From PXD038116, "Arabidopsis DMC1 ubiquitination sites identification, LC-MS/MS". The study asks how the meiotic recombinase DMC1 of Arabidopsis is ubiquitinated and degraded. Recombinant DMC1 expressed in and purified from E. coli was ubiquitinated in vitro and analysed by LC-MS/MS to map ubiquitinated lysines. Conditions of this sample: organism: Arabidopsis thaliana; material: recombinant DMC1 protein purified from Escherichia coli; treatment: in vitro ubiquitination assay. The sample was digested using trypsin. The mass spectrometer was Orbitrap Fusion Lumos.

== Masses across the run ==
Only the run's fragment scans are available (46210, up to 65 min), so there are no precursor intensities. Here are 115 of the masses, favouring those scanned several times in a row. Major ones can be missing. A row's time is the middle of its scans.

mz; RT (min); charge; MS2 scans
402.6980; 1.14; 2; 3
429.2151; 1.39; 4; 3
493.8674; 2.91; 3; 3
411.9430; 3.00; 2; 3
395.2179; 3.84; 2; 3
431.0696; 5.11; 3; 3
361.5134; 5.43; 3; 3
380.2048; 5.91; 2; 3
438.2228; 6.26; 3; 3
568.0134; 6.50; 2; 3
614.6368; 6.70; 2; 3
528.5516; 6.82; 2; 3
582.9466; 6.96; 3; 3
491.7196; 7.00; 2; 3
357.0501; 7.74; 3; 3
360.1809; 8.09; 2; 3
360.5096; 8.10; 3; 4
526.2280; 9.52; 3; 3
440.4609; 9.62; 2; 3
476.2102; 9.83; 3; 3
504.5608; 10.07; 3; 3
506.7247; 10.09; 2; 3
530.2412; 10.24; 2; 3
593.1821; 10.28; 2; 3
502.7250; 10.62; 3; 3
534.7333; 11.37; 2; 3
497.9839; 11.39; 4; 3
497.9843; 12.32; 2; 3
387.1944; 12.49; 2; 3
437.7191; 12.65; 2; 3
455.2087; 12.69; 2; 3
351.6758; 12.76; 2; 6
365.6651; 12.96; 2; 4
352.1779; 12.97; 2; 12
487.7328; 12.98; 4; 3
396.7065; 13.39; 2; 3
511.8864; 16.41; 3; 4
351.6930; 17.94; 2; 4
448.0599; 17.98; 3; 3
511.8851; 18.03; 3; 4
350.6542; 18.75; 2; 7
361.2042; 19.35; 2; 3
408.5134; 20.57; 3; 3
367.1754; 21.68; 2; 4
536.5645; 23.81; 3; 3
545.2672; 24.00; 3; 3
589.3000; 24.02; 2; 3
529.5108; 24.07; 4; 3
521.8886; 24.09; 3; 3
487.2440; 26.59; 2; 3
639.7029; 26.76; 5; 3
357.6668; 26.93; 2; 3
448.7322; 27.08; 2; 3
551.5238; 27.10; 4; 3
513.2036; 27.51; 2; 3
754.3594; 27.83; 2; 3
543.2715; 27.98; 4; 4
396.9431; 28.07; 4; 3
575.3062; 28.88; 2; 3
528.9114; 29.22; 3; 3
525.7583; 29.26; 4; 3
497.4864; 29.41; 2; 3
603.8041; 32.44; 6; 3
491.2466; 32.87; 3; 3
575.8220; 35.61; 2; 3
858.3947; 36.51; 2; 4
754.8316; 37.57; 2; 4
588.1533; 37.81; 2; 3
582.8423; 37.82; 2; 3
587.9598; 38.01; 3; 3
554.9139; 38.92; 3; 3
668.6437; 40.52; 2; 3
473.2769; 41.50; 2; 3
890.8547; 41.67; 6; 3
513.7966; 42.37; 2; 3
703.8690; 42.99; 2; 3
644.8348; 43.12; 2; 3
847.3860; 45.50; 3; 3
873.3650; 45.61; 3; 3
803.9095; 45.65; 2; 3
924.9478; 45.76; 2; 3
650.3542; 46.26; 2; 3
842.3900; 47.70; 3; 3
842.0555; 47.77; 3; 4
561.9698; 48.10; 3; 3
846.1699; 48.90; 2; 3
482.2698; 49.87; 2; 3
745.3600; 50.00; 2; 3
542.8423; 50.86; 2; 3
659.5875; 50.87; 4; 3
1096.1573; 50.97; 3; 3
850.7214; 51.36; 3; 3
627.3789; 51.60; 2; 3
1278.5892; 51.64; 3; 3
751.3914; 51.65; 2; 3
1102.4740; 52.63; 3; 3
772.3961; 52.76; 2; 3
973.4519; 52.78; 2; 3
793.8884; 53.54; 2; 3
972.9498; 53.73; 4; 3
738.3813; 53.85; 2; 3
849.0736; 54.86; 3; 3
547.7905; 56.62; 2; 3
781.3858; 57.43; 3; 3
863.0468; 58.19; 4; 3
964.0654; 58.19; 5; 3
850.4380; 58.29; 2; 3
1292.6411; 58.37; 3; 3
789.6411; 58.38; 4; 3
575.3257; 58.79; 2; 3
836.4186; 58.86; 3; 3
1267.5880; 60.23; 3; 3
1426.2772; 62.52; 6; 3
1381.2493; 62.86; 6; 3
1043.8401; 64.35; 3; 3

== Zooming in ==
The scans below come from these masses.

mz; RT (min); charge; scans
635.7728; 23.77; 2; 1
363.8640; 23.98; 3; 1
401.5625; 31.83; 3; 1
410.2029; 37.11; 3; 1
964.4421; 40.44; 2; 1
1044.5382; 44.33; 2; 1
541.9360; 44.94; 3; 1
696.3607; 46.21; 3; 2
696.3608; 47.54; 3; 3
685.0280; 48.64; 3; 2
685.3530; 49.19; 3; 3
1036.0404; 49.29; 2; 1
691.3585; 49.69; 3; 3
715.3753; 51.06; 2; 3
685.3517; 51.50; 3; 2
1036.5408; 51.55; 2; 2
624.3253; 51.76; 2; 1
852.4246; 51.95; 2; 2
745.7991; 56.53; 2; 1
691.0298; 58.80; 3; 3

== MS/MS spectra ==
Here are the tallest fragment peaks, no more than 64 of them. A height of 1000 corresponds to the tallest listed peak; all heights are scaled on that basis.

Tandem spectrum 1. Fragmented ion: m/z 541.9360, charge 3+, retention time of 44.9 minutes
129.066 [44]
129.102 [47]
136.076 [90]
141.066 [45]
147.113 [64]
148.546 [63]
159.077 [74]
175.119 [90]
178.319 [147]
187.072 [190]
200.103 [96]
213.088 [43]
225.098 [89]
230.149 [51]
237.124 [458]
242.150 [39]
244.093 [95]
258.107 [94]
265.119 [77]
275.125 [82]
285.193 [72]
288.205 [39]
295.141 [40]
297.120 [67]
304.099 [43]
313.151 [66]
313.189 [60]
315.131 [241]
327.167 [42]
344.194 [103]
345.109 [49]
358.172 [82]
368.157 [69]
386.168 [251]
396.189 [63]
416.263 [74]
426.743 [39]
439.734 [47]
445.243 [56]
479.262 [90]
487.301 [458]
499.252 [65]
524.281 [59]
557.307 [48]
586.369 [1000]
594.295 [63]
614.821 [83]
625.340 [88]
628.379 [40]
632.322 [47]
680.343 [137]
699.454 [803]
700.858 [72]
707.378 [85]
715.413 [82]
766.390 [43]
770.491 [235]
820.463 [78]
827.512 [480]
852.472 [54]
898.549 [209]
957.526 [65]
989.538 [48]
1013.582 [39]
Suggested sequence: TYMDGVHLIC(pam)TTAK
ID confidence: high
Peak assignments:
a(2): 237.124
y(12)^2+: 680.343
y(8)^2+: 479.262
imm Y: 136.076
y(6): 707.378
y(11)^2+: 614.821
y(7): 820.463
b(2): 265.119
y(8): 957.526
y(1): 147.113
y(5): 594.295
y(10)^2+: 557.307
y(1)-H2O: 129.102

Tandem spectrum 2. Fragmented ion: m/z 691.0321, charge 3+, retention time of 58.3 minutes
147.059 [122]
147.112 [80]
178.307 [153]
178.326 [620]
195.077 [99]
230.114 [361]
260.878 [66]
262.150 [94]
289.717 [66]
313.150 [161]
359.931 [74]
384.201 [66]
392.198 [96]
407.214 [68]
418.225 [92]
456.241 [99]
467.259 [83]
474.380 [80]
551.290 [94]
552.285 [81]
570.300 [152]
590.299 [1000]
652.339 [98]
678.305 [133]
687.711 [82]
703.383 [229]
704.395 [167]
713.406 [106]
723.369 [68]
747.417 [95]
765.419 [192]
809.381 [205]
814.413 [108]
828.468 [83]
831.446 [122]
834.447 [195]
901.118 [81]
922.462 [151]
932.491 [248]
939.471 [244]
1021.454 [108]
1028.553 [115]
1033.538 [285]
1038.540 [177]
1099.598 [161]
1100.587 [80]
Suggested sequence: TQLAHTLC(pam)VTTQLPTNMK
ID confidence: very high
Peak assignments:
y(5): 590.299
b(2): 230.114
y(9): 1033.538
y(8): 932.491
b(8): 939.471
y(6): 703.383
b(7): 765.419
b(9): 1038.540
PTN internal: 313.150
b(10)^2+: 570.300
b(8)-NH3: 922.462
y(7): 831.446
y(7)-NH3: 814.413
b(6): 652.339
y(3): 392.198
b(7)-H2O: 747.417
b(5): 551.290
y(1): 147.112
y(7)-H2O^2+: 407.214

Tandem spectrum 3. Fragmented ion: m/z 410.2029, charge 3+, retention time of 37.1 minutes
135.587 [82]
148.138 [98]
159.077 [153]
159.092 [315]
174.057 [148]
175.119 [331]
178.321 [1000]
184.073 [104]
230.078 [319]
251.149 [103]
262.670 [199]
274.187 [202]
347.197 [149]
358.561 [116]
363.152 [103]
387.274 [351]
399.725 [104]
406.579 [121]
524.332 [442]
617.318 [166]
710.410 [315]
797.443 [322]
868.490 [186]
Suggested sequence: MNDASWHLVR
ID confidence: very high
Peak assignments:
y(4): 524.332
y(3): 387.274
y(1): 175.119
y(6): 797.443
ND internal: 230.078
y(5): 710.410
imm W: 159.092
y(2): 274.187
y(4)^2+: 262.670
y(7): 868.490
AS internal: 159.077
y(5)-NH3^2+: 347.197
HL internal: 251.149

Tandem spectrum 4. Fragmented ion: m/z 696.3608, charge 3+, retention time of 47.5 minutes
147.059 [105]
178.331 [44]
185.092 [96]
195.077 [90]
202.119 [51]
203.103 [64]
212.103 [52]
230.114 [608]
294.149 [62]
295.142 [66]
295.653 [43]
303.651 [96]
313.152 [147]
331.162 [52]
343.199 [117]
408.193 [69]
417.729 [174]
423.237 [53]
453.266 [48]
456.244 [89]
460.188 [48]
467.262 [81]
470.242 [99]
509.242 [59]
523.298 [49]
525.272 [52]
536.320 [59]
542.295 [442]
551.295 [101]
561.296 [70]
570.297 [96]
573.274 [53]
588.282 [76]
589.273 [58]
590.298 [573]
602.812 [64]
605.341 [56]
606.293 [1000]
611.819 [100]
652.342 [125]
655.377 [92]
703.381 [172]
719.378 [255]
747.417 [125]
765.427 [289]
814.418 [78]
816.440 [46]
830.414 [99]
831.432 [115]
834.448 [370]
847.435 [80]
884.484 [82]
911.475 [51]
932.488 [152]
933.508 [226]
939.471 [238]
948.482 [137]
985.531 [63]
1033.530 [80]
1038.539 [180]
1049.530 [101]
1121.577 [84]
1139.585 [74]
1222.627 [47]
Compared with scan 2, this peptide measures about 15.99 Da heavier. Shared peaks include scan 2's b(2), b(5), b(6), b(7), b(8), b(9) and b(10)^2+. Moved by the same mass: that scan's y(3) to 408.193, y(5) to 606.293, y(6) to 719.378, y(7) to 847.435, y(8) to 948.482.
Suggested sequence: TQLAHTLC(pam)VTTQLPTNM(ox)K
ID confidence: very high
Peak assignments:
y(5): 606.293
b(2): 230.114
y(5)-CH4SO: 542.295
b(7): 765.427
y(6): 719.378
b(8): 939.471
b(9): 1038.539
PTN internal: 313.152
y(8): 948.482
b(7)-H2O: 747.417
b(6): 652.342
b(3): 343.199
b(15)-H2O^2+: 831.432
y(9): 1049.530
b(5): 551.295
b(11)-H2O^2+: 611.819
y(7)-NH3: 830.414
b(8)^2+: 470.242
b(10)^2+: 570.297
TT-H2O internal: 185.092
y(5)^2+: 303.651
y(6)-CH4SO: 655.377
b(10)-H2O: 1121.577
y(8)-CH4SO: 884.484
y(7): 847.435
y(5)-H2O: 588.282
b(10): 1139.585
b(10)-H2O^2+: 561.296
y(3): 408.193
PTN-H2O internal: 295.142
TT internal: 203.103
y(9)-CH4SO: 985.531
y(2): 294.149
y(4): 509.242
y(5)-NH3: 589.273
LAHT internal: 423.237
TTQ internal: 331.162
y(9)^2+: 525.272
b(2)-H2O: 212.103
a(8): 911.475
a(2): 202.119
a(5): 523.298
PTNM(ox) internal: 460.188
b(11)-H2O: 1222.627

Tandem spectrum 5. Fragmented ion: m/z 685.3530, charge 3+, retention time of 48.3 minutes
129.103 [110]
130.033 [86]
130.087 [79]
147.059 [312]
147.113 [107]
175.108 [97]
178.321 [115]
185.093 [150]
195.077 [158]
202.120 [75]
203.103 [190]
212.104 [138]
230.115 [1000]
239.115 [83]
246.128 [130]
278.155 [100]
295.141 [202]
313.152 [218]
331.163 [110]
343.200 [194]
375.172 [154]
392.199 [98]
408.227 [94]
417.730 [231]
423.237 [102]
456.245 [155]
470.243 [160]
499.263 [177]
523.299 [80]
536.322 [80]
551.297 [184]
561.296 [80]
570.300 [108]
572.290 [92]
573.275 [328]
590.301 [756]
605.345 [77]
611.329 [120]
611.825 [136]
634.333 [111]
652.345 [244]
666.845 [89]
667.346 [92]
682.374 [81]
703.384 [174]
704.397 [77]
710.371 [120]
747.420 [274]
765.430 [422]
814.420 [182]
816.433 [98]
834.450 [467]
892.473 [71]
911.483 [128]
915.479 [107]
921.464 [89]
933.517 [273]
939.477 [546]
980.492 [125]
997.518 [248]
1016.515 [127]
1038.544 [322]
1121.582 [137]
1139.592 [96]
Compared with scan 2, the neutral mass is about 17.04 Da lighter. Shared peaks include scan 2's b(7), b(8), b(9), b(10)^2+, y(1), y(3), y(5) and y(6). Moved by the same mass: that scan's y(7) to 814.420, y(9) to 1016.515.
Suggested sequence: TQLAHTLC(pam)VTTQ(-nh3)LPTNMK
ID confidence: moderate
Peak assignments:
b(2): 230.115
y(5): 590.301
b(8): 939.477
b(7): 765.430
y(5)-NH3: 573.275
b(9): 1038.544
b(7)-H2O: 747.420
b(6): 652.345
PTN internal: 313.152
PTN-H2O internal: 295.141
b(3): 343.200
TT internal: 203.103
b(5): 551.297
y(7): 814.420
y(6): 703.384
b(8)^2+: 470.243
y(3)-NH3: 375.172
TT-H2O internal: 185.093
b(2)-H2O: 212.104
b(10)-H2O: 1121.582
b(11)-H2O^2+: 611.825
a(8): 911.483
y(9): 1016.515
b(6)-H2O: 634.333
y(1)-H2O: 129.103
b(10)^2+: 570.300
y(1): 147.113
LAHT internal: 423.237
y(2): 278.155
y(3): 392.199
TT-CO internal: 175.108
b(10): 1139.592
y(5)-H2O: 572.290
b(8)-H2O: 921.464
HT internal: 239.115
b(10)-H2O^2+: 561.296
a(5): 523.299
y(1)-NH3: 130.087
a(2): 202.120

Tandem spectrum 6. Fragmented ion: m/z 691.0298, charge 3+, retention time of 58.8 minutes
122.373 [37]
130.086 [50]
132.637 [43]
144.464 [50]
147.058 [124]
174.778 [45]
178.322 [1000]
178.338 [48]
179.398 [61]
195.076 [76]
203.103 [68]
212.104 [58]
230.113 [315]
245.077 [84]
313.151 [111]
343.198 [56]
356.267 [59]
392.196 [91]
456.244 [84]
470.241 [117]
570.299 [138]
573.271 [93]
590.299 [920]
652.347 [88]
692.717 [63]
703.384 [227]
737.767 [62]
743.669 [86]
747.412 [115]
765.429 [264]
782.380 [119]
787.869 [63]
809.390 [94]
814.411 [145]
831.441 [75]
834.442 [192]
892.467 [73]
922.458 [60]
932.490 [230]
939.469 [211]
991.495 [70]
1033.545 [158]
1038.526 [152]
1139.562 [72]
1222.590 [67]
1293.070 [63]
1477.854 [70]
The same precursor as scan 2. Recurring here: that scan's b(8), b(10)^2+, y(3), y(5), y(6), y(7), y(8) and y(9).
Suggested sequence: TQLAHTLC(pam)VTTQLPTNMK
ID confidence: very high
Peak assignments:
y(5): 590.299
b(2): 230.113
b(7): 765.429
y(8): 932.490
y(6): 703.384
b(8): 939.469
y(9): 1033.545
y(7)-NH3: 814.411
b(10)^2+: 570.299
b(8)^2+: 470.241
b(7)-H2O: 747.412
PTN internal: 313.151
y(5)-NH3: 573.271
y(3): 392.196
b(6): 652.347
y(7): 831.441
TT internal: 203.103
b(8)-NH3: 922.458
b(2)-H2O: 212.104
b(3): 343.198
y(1)-NH3: 130.086

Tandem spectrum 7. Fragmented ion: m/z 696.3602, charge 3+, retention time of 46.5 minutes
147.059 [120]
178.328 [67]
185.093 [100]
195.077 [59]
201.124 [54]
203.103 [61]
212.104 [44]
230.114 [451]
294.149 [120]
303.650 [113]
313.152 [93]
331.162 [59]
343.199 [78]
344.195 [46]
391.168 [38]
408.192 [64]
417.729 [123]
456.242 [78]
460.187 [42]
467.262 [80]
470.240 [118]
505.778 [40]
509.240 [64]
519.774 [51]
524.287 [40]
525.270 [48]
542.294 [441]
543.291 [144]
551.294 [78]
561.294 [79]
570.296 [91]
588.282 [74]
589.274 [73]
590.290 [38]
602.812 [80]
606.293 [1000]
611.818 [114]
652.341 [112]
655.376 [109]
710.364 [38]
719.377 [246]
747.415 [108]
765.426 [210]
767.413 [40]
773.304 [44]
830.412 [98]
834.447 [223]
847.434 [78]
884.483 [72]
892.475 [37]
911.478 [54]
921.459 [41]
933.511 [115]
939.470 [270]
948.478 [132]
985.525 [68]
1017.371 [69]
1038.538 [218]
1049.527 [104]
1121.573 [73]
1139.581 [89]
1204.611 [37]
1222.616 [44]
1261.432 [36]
Same precursor as scan 4. Recurring here: scan 4's y(4), y(5), y(5)^2+, y(6), y(7), y(8), y(9) and y(9)^2+.
Suggested sequence: TQLAHTLC(pam)VTTQLPTNM(ox)K
ID confidence: very high
Peak assignments:
y(5): 606.293
b(2): 230.114
y(5)-CH4SO: 542.294
b(8): 939.470
y(6): 719.377
b(9): 1038.538
b(7): 765.426
y(8): 948.478
y(2): 294.149
b(8)^2+: 470.240
b(11)-H2O^2+: 611.818
y(5)^2+: 303.650
b(6): 652.341
y(6)-CH4SO: 655.376
b(7)-H2O: 747.415
y(9): 1049.527
TT-H2O internal: 185.093
y(7)-NH3: 830.412
PTN internal: 313.152
b(10)^2+: 570.296
b(10): 1139.581
b(10)-H2O^2+: 561.294
b(5): 551.294
y(7): 847.434
b(3): 343.199
y(5)-H2O: 588.282
b(10)-H2O: 1121.573
y(8)-CH4SO: 884.483
y(3): 408.192
y(4): 509.240
TT internal: 203.103
TTQ internal: 331.162
a(8): 911.478
VT internal: 201.124
b(9)^2+: 519.774
y(9)^2+: 525.270
y(3)-CH4SO: 344.195
b(2)-H2O: 212.104
b(11)-H2O: 1222.616
PTNM(ox) internal: 460.187
b(8)-H2O: 921.459
y(3)-NH3: 391.168

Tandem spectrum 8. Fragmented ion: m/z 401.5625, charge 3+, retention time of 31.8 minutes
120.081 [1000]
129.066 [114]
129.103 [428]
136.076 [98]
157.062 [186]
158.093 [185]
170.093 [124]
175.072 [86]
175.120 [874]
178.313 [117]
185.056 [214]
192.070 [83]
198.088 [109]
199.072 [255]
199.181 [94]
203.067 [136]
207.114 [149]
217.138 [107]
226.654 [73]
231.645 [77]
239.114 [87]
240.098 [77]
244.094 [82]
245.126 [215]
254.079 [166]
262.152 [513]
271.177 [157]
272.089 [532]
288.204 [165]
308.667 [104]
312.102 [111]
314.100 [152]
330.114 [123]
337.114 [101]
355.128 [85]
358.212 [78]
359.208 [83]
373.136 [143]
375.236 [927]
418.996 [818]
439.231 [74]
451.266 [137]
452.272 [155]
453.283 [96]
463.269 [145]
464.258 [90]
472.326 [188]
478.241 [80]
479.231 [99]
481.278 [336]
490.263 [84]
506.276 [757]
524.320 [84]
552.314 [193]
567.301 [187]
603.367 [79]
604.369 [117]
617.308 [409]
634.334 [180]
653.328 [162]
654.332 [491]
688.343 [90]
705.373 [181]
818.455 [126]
Suggested sequence: QQKLAQMLSR
ID confidence: very high
Peak assignments:
y(3): 375.236
y(1): 175.120
y(4): 506.276
y(2): 262.152
y(5)-NH3: 617.308
b(4)-NH3: 481.278
y(2)-NH3: 245.126
b(5)-NH3: 552.314
y(1)-NH3: 158.093
y(6): 705.373
y(5): 634.334
y(7): 818.455
y(5)-H2O^2+: 308.667
y(6)-NH3: 688.343
b(2)-H2O: 239.114
y(3)-NH3: 358.212
b(2)-NH3: 240.098

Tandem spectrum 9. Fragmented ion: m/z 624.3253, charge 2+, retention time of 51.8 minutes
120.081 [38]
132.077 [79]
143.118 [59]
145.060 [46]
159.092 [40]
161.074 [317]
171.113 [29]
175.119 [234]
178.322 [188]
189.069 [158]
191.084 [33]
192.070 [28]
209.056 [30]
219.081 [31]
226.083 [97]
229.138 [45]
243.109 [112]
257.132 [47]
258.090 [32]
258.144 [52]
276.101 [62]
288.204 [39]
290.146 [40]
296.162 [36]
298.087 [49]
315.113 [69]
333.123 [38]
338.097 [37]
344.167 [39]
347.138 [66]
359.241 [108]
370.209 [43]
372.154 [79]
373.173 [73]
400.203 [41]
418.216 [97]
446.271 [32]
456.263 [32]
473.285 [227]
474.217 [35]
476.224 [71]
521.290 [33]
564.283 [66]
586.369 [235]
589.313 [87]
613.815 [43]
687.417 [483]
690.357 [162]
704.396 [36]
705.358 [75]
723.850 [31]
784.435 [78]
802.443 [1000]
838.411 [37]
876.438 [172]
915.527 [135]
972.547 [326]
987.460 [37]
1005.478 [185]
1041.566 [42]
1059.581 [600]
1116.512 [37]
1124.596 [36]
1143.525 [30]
Suggested sequence: GMSGLDTLNALR
ID confidence: very high
Peak assignments:
y(7): 802.443
y(10): 1059.581
y(6): 687.417
y(9): 972.547
a(2): 161.074
y(5): 586.369
y(1): 175.119
y(4): 473.285
b(2): 189.069
y(8): 915.527
y(3): 359.241
y(7)-H2O: 784.435
SGLD internal: 373.173
b(4)-H2O: 315.113
b(3): 276.101
GL-CO internal: 143.118
SGL internal: 258.144
SG internal: 145.060
y(10)-H2O: 1041.566
y(2): 288.204
b(4): 333.123
y(10)-H2O^2+: 521.290
MS-CO internal: 191.084
b(3)-H2O: 258.090
MS internal: 219.081
GL internal: 171.113

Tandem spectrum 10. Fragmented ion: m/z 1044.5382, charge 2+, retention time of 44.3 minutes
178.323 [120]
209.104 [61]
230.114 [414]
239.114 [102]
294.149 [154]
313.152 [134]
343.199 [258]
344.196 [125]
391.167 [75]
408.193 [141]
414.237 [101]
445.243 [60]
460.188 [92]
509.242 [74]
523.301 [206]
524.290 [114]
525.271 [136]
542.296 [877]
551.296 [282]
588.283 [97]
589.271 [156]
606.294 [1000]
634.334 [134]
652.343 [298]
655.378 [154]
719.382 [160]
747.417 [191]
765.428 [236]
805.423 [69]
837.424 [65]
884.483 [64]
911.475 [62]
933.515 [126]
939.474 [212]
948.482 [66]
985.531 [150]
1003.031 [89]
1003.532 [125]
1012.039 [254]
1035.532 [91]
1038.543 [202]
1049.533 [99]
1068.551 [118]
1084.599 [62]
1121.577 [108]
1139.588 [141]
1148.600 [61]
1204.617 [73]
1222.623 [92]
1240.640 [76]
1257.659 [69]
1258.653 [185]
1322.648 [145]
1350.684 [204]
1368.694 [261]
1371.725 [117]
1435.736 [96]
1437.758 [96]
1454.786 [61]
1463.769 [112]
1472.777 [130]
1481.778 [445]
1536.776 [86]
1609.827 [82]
Suggested sequence: TQLAHTLC(pam)VTTQLPTNM(ox)K with an M+1 precursor
ID confidence: very high
Peak assignments:
y(5): 606.294
y(5)-CH4SO: 542.296
b(13): 1481.778
b(2): 230.114
b(6): 652.343
b(5): 551.296
b(12): 1368.694
b(3): 343.199
p-CH4SO^2+: 1012.039
b(7): 765.428
b(8): 939.474
a(5): 523.301
b(12)-H2O: 1350.684
b(9): 1038.543
b(7)-H2O: 747.417
y(11)-CH4SO: 1258.653
y(6): 719.382
y(5)-NH3: 589.271
y(6)-CH4SO: 655.378
y(2): 294.149
y(9)-CH4SO: 985.531
y(11): 1322.648
y(3): 408.193
b(10): 1139.588
y(9)^2+: 525.271
PTN internal: 313.152
b(6)-H2O: 634.334
y(13)-CH4SO: 1472.777
y(3)-CH4SO: 344.196
y(12)-CH4SO: 1371.725
b(13)-H2O: 1463.769
b(10)-H2O: 1121.577
HT internal: 239.114
b(4): 414.237
y(9): 1049.533
y(5)-H2O: 588.283
y(12): 1435.736
b(11)-H2O: 1222.623
PTNM(ox) internal: 460.188
p-NH3^2+: 1035.532
y(13): 1536.776
b(11): 1240.640
y(3)-NH3: 391.167
y(4): 509.242
y(14)-CH4SO^2+: 805.423
y(8): 948.482
y(14)^2+: 837.424
y(8)-CH4SO: 884.483
a(8): 911.475
y(10)-CH4SO: 1084.599
AH internal: 209.104
y(10): 1148.600
y(4)-CH4SO: 445.243

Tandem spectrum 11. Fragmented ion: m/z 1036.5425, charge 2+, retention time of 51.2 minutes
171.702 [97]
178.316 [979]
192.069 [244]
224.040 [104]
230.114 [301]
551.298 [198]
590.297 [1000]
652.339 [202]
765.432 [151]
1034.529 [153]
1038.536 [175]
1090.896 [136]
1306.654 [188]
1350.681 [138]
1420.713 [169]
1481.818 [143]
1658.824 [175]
Suggested sequence: TQLAHTLC(pam)VTTQLPTNMK with an M+1 precursor
ID confidence: high
Peak assignments:
y(5): 590.297
b(2): 230.114
b(6): 652.339
b(5): 551.298
y(11): 1306.654
b(9): 1038.536
b(7): 765.432
b(12)-H2O: 1350.681

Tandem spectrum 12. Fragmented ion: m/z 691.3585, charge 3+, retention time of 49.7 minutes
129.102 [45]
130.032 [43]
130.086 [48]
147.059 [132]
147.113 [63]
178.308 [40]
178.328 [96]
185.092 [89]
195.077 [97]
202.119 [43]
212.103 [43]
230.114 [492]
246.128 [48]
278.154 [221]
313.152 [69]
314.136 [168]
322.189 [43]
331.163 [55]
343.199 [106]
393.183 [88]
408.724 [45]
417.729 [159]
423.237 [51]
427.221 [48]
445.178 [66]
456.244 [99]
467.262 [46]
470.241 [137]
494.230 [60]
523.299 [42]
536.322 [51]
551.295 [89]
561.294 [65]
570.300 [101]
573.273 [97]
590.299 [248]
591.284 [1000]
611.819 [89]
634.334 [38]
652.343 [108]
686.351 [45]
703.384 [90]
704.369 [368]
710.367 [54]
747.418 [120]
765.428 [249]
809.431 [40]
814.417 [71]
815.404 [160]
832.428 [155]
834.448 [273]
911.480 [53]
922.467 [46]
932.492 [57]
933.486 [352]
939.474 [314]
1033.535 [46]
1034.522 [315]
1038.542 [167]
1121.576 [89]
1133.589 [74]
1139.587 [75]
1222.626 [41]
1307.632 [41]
Against scan 2, the neutral mass is about 0.98 Da heavier. Shared peaks include that scan's b(2), b(5), b(6), b(7), b(8), b(9), b(10)^2+ and y(1). Moved by the same mass: that scan's y(3) to 393.183, y(5) to 591.284, y(6) to 704.369, y(7) to 832.428, y(9) to 1034.522.
Suggested sequence: TQLAHTLC(pam)VTTQLPTN(deam)MK
ID confidence: very high
Peak assignments:
y(5): 591.284
b(2): 230.114
y(6): 704.369
y(9): 1034.522
b(8): 939.474
b(7): 765.428
y(2): 278.154
PTN(deam) internal: 314.136
b(9): 1038.542
y(7)-NH3: 815.404
y(7): 832.428
b(8)^2+: 470.241
b(7)-H2O: 747.418
b(6): 652.343
b(3): 343.199
b(10)^2+: 570.300
y(5)-H2O: 573.273
b(5): 551.295
b(11)-H2O^2+: 611.819
b(10)-H2O: 1121.576
y(3): 393.183
b(10): 1139.587
y(10): 1133.589
y(7)-H2O: 814.417
TTQ-H2O internal: 313.152
PTN(deam)M internal: 445.178
b(10)-H2O^2+: 561.294
y(1): 147.113
y(4): 494.230
TTQ internal: 331.163
a(8): 911.480
LAHT internal: 423.237
LPTN(deam) internal: 427.221
y(1)-NH3: 130.086
y(6)-H2O: 686.351
y(1)-H2O: 129.102
b(2)-H2O: 212.103
a(2): 202.119
LAH internal: 322.189
a(5): 523.299
y(11): 1307.632
b(11)-H2O: 1222.626
b(6)-H2O: 634.334

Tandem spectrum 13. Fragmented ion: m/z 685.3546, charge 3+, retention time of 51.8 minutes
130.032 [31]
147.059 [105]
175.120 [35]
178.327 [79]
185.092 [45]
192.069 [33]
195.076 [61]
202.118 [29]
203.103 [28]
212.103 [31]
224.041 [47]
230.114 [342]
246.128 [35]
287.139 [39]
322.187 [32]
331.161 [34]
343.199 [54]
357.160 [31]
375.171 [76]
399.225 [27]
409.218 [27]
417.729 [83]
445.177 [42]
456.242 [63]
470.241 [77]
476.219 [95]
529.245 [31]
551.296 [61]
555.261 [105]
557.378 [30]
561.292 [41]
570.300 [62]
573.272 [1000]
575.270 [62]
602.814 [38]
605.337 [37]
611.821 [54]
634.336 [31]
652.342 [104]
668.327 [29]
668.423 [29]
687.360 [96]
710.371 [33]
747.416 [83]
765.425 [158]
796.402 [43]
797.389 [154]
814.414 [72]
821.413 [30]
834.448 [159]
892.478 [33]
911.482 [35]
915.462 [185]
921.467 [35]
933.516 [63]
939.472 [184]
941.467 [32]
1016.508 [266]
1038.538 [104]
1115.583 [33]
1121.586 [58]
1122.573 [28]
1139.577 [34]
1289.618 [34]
Relative to scan 6, the neutral mass is about 17.03 Da lighter. The peaks in common include that scan's b(2), b(3), b(6), b(7), b(8), b(8)^2+ and b(10)^2+. Moved by the same mass: scan 6's y(3) to 375.171, y(5) to 573.272, y(7) to 814.414, y(8) to 915.462, y(9) to 1016.508.
Suggested sequence: TQLAHTLC(pam)VTTQLPTN(-nh3)MK
ID confidence: moderate
Peak assignments:
y(5): 573.272
b(2): 230.114
y(9): 1016.508
y(8): 915.462
b(8): 939.472
b(7): 765.425
y(7)-NH3: 797.389
y(5)-H2O: 555.261
b(6): 652.342
b(9): 1038.538
y(4): 476.219
b(7)-H2O: 747.416
b(8)^2+: 470.241
y(3): 375.171
y(7): 814.414
b(10)^2+: 570.300
b(5): 551.296
b(10)-H2O: 1121.586
b(3): 343.199
b(11)-H2O^2+: 611.821
TT-H2O internal: 185.092
y(7)-H2O: 796.402
b(10)-H2O^2+: 561.292
y(5)^2+: 287.139
b(8)-H2O: 921.467
a(8): 911.482
TTQ internal: 331.161
b(10): 1139.577
y(11): 1289.618
y(10): 1115.583
LAH internal: 322.187
b(2)-H2O: 212.103
b(6)-H2O: 634.336
y(3)-H2O: 357.160
a(2): 202.118
TT internal: 203.103
b(10)-NH3: 1122.573

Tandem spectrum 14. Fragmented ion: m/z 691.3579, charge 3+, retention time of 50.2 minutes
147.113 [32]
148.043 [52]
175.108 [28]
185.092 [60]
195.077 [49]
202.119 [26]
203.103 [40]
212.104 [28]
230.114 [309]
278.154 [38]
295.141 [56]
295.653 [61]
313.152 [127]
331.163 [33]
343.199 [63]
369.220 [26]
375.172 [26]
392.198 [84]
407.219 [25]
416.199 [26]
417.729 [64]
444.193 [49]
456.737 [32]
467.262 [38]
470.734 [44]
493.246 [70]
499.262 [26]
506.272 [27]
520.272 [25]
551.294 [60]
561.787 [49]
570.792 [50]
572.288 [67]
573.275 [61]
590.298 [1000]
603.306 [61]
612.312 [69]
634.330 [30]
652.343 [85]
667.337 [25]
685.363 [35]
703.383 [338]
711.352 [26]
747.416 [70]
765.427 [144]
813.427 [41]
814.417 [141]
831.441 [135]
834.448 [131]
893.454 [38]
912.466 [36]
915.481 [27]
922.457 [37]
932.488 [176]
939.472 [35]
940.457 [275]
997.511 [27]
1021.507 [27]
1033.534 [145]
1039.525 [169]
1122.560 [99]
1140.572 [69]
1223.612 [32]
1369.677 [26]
Suggested sequence: no confident match

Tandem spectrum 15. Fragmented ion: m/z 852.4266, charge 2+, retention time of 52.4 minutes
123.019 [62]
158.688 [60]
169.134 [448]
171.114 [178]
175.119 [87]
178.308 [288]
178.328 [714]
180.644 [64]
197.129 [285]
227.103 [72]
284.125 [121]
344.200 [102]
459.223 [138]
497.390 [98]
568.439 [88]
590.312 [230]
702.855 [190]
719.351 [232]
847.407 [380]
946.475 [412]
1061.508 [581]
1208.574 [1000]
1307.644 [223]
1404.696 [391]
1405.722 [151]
Suggested sequence: LGEPVFDVQEC(pam)QIR
ID confidence: very high
Peak assignments:
y(9): 1208.574
y(8): 1061.508
PV-CO internal: 169.134
y(7): 946.475
y(11): 1404.696
y(6): 847.407
PV internal: 197.129
y(5): 719.351
y(4): 590.312
y(10): 1307.644
y(11)^2+: 702.855
b(2): 171.114
PVFD internal: 459.223
GEP internal: 284.125
PVF internal: 344.200
y(1): 175.119
EP internal: 227.103

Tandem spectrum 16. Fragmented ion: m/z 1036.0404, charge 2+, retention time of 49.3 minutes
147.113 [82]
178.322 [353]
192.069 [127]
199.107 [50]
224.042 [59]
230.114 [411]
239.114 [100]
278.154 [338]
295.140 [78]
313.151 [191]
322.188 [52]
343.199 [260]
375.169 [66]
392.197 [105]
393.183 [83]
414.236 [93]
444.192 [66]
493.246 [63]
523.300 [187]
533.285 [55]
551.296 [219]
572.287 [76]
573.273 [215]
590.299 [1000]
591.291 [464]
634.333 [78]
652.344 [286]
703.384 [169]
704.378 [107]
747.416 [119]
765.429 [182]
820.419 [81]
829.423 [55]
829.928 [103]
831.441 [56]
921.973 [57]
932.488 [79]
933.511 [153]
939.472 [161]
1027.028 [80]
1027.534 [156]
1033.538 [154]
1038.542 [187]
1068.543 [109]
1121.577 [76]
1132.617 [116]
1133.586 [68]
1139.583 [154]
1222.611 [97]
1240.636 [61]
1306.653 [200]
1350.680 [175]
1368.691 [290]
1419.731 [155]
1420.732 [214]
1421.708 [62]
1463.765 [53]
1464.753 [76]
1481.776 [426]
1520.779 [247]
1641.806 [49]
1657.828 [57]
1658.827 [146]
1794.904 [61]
The same neutral mass as scan 6, in a different charge state, but 10 min earlier. Recurring here: scan 6's b(7), b(8), y(3), y(5), y(6), y(7), y(8) and y(9).
Suggested sequence: TQLAHTLC(pam)VTTQLPTNMK
ID confidence: very high
Peak assignments:
y(5): 590.299
b(13): 1481.776
b(2): 230.114
y(2): 278.154
b(12): 1368.691
b(6): 652.344
b(3): 343.199
y(13): 1520.779
b(5): 551.296
y(5)-NH3: 573.273
y(12) isotope: 1420.732
y(11): 1306.653
PTN internal: 313.151
a(5): 523.300
b(9): 1038.542
b(7): 765.429
b(12)-H2O: 1350.680
y(6): 703.384
b(8): 939.472
p-NH3^2+: 1027.534
y(12): 1419.731
y(9): 1033.538
b(10): 1139.583
b(7)-H2O: 747.416
y(10): 1132.617
y(3): 392.197
y(14)^2+ isotope: 829.928
HT internal: 239.114
b(11)-H2O: 1222.611
b(4): 414.236
y(1): 147.113
y(14)-H2O^2+: 820.419
p-H2O^2+: 1027.028
y(8): 932.488
b(6)-H2O: 634.333
PTN-H2O internal: 295.140
b(10)-H2O: 1121.577
b(13)-NH3: 1464.753
y(5)-H2O: 572.287
y(3)-NH3: 375.169
PTNM internal: 444.192
y(4): 493.246
b(11): 1240.636
y(14): 1657.828
y(7): 831.441
y(14)^2+: 829.423
b(5)-H2O: 533.285
b(13)-H2O: 1463.765
LAH internal: 322.188
PT internal: 199.107

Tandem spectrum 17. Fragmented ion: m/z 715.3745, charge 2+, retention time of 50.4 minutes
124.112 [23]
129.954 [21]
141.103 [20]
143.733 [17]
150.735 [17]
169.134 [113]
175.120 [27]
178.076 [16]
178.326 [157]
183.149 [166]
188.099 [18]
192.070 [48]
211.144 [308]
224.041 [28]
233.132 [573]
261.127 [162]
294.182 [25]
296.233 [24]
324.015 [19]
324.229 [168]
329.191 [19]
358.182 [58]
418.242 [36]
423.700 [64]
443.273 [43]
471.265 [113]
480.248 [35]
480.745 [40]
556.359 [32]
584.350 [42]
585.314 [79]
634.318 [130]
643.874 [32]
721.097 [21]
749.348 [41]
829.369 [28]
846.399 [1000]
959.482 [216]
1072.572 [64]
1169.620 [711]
Suggested sequence: M(ox)LPLLPDSEGSVR
ID confidence: very high
Peak assignments:
y(8): 846.399
y(11): 1169.620
a(2): 233.132
LP internal: 211.144
y(9): 959.482
LPL internal: 324.229
LP-CO internal: 183.149
b(2): 261.127
y(6): 634.318
b(4): 471.265
y(11)^2+: 585.314
y(10): 1072.572
y(8)^2+: 423.700
b(3): 358.182
a(4): 443.273
b(5): 584.350
y(7): 749.348
y(9)^2+ isotope: 480.745
y(4): 418.242
y(9)^2+: 480.248
y(8)-NH3: 829.369
y(1): 175.120
b(3)-CH4SO: 294.182

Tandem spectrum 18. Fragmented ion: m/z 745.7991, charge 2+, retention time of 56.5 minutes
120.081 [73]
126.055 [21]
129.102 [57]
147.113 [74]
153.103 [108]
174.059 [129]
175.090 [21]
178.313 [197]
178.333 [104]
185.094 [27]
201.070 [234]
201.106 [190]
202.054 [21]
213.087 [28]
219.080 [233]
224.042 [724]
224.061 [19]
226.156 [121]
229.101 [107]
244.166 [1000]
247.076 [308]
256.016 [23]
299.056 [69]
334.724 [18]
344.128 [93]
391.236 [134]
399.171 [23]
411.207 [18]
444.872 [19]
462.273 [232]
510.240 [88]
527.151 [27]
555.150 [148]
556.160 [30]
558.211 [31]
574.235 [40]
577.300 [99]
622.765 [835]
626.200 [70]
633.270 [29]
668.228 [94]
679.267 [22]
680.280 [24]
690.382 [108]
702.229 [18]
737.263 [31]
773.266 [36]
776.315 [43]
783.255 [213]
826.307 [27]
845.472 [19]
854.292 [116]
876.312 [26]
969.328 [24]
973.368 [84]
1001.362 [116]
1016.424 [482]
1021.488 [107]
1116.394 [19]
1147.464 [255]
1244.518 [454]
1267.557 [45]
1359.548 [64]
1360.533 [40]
Suggested sequence: no peptide assigned

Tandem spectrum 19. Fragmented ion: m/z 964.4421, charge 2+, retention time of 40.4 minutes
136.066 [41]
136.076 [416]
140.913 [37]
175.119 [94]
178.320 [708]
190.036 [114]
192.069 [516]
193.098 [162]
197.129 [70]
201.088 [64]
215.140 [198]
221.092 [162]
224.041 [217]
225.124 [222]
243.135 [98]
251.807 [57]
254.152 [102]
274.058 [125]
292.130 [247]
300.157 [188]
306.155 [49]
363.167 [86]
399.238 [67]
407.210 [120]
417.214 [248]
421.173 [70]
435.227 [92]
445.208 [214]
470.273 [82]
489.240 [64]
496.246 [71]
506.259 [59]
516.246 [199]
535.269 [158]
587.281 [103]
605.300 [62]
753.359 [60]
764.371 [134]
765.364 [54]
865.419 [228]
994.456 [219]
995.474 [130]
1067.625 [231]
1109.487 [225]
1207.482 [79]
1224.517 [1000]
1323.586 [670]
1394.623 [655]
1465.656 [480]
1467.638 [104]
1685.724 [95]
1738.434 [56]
Suggested sequence: ELGYAAVDDETTQQTMR
ID confidence: very high
Peak assignments:
y(10): 1224.517
y(11): 1323.586
y(12): 1394.623
y(13): 1465.656
imm Y: 136.076
GYA internal: 292.130
y(7): 865.419
y(9): 1109.487
b(2)-H2O: 225.124
y(8): 994.456
b(4)-H2O: 445.208
b(5)-H2O: 516.246
a(2): 215.140
b(3): 300.157
GY-CO internal: 193.098
GY internal: 221.092
y(4): 535.269
y(6): 764.371
y(3): 407.210
b(6)-H2O: 587.281
b(2): 243.135
y(15): 1685.724
y(1): 175.119
GYAA internal: 363.167
y(10)-NH3: 1207.482
b(6): 605.300
y(2): 306.155

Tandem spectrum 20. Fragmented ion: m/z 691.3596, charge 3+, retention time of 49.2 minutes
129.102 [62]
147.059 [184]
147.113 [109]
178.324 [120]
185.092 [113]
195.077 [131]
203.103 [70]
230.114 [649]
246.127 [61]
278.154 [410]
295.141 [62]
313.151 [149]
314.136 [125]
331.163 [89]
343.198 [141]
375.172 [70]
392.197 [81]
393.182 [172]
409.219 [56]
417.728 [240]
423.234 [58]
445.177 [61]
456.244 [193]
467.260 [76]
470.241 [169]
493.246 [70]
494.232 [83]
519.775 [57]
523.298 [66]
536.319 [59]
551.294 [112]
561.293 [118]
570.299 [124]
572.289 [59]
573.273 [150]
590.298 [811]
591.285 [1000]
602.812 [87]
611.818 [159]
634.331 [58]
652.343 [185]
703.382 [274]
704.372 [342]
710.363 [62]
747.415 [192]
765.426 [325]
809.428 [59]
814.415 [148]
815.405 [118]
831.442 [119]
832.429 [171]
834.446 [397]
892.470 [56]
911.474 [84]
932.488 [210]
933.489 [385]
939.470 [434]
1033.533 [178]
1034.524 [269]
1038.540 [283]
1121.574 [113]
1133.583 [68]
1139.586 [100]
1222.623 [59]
Suggested sequence: TQLAHTLC(pam)VTTQLPTNMK with an M+1 precursor
ID confidence: moderate
Next best: TQLAHTLC(pam)VTTQ(deam)LPTNMK, very low
Peak assignments (top candidate):
y(5): 590.298
b(2): 230.114
b(8): 939.470
y(2): 278.154
y(8) isotope: 933.489
b(7): 765.426
b(9): 1038.540
y(6): 703.382
y(8): 932.488
b(7)-H2O: 747.415
b(6): 652.343
y(9): 1033.533
b(8)^2+: 470.241
b(11)-H2O^2+: 611.818
y(5)-NH3: 573.273
PTN internal: 313.151
y(7)-NH3: 814.415
b(3): 343.198
b(10)^2+: 570.299
y(7): 831.442
b(10)-H2O^2+: 561.293
b(10)-H2O: 1121.574
TT-H2O internal: 185.092
b(5): 551.294
y(1): 147.113
b(10): 1139.586
TTQ internal: 331.163
a(8): 911.474
y(3): 392.197
y(3)-NH3: 375.172
TT internal: 203.103
y(4): 493.246
a(5): 523.298
PTN-H2O internal: 295.141
y(1)-H2O: 129.102
y(5)-H2O: 572.289
b(11)-H2O: 1222.623
b(6)-H2O: 634.331
LAHT internal: 423.234
b(9)^2+: 519.775

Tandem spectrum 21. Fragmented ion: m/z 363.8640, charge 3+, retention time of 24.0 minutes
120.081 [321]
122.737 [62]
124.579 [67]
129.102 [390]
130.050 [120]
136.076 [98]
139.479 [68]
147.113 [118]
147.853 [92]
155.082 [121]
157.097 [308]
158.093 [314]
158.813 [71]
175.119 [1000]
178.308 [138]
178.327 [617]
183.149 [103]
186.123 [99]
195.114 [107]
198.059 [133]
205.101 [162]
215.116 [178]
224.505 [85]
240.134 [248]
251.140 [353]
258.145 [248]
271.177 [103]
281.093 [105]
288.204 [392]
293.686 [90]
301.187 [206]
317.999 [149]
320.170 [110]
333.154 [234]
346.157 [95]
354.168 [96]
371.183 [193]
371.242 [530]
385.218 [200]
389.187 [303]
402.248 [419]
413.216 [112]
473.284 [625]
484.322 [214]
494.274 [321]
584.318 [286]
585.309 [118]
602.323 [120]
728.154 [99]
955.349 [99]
Suggested sequence: KEMVEANLR
ID confidence: very high
Peak assignments:
y(1): 175.119
y(4): 473.284
y(3): 402.248
y(2): 288.204
y(1)-NH3: 158.093
b(3): 389.187
y(5)-H2O: 584.318
b(2): 258.145
b(2)-H2O: 240.134
y(3)-NH3: 385.218
y(5): 602.323
y(2)-NH3: 271.177

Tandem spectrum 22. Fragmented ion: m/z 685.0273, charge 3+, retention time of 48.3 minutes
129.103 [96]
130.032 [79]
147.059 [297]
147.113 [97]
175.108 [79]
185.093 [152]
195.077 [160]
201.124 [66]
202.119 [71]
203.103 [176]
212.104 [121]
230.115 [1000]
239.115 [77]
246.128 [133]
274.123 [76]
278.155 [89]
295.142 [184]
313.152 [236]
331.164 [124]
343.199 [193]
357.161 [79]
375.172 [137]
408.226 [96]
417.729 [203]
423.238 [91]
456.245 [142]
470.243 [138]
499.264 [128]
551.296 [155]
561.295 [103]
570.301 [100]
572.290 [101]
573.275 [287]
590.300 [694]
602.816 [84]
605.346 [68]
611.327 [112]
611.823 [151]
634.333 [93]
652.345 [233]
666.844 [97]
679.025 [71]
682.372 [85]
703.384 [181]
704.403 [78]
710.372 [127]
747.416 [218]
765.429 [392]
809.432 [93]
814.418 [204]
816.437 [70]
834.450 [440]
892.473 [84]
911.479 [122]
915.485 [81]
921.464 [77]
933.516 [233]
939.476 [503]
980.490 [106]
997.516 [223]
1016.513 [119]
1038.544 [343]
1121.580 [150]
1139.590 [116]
Suggested sequence: not identified

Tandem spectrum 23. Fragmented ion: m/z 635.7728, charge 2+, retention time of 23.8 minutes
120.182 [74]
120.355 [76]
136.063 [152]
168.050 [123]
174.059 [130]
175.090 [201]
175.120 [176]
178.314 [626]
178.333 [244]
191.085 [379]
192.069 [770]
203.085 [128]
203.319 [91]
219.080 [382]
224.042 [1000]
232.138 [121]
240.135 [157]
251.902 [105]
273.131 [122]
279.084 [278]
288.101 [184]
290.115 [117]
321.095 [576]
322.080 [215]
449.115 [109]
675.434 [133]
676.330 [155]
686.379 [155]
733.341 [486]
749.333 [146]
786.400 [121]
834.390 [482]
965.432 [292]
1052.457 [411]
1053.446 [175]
Suggested sequence: no confident match

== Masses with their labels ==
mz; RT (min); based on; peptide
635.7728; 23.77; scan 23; no label
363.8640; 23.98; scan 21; KEMVEANLR
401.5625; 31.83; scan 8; QQKLAQMLSR
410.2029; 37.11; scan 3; MNDASWHLVR
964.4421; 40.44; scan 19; ELGYAAVDDETTQQTMR
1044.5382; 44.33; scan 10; TQLAHTLC(pam)VTTQLPTNM(ox)K with an M+1 precursor
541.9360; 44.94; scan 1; TYMDGVHLIC(pam)TTAK
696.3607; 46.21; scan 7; TQLAHTLC(pam)VTTQLPTNM(ox)K
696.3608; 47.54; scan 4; TQLAHTLC(pam)VTTQLPTNM(ox)K
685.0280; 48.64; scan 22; no label
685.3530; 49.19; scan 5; TQLAHTLC(pam)VTTQ(-nh3)LPTNMK (uncertain)
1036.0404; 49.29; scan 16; TQLAHTLC(pam)VTTQLPTNMK
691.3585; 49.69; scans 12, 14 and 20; TQLAHTLC(pam)VTTQLPTN(deam)MK
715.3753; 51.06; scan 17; M(ox)LPLLPDSEGSVR
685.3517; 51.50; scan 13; TQLAHTLC(pam)VTTQLPTN(-nh3)MK (uncertain)
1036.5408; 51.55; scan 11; TQLAHTLC(pam)VTTQLPTNMK with an M+1 precursor
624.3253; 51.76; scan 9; GMSGLDTLNALR
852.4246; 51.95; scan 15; LGEPVFDVQEC(pam)QIR
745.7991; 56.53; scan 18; no label
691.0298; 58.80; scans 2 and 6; TQLAHTLC(pam)VTTQLPTNMK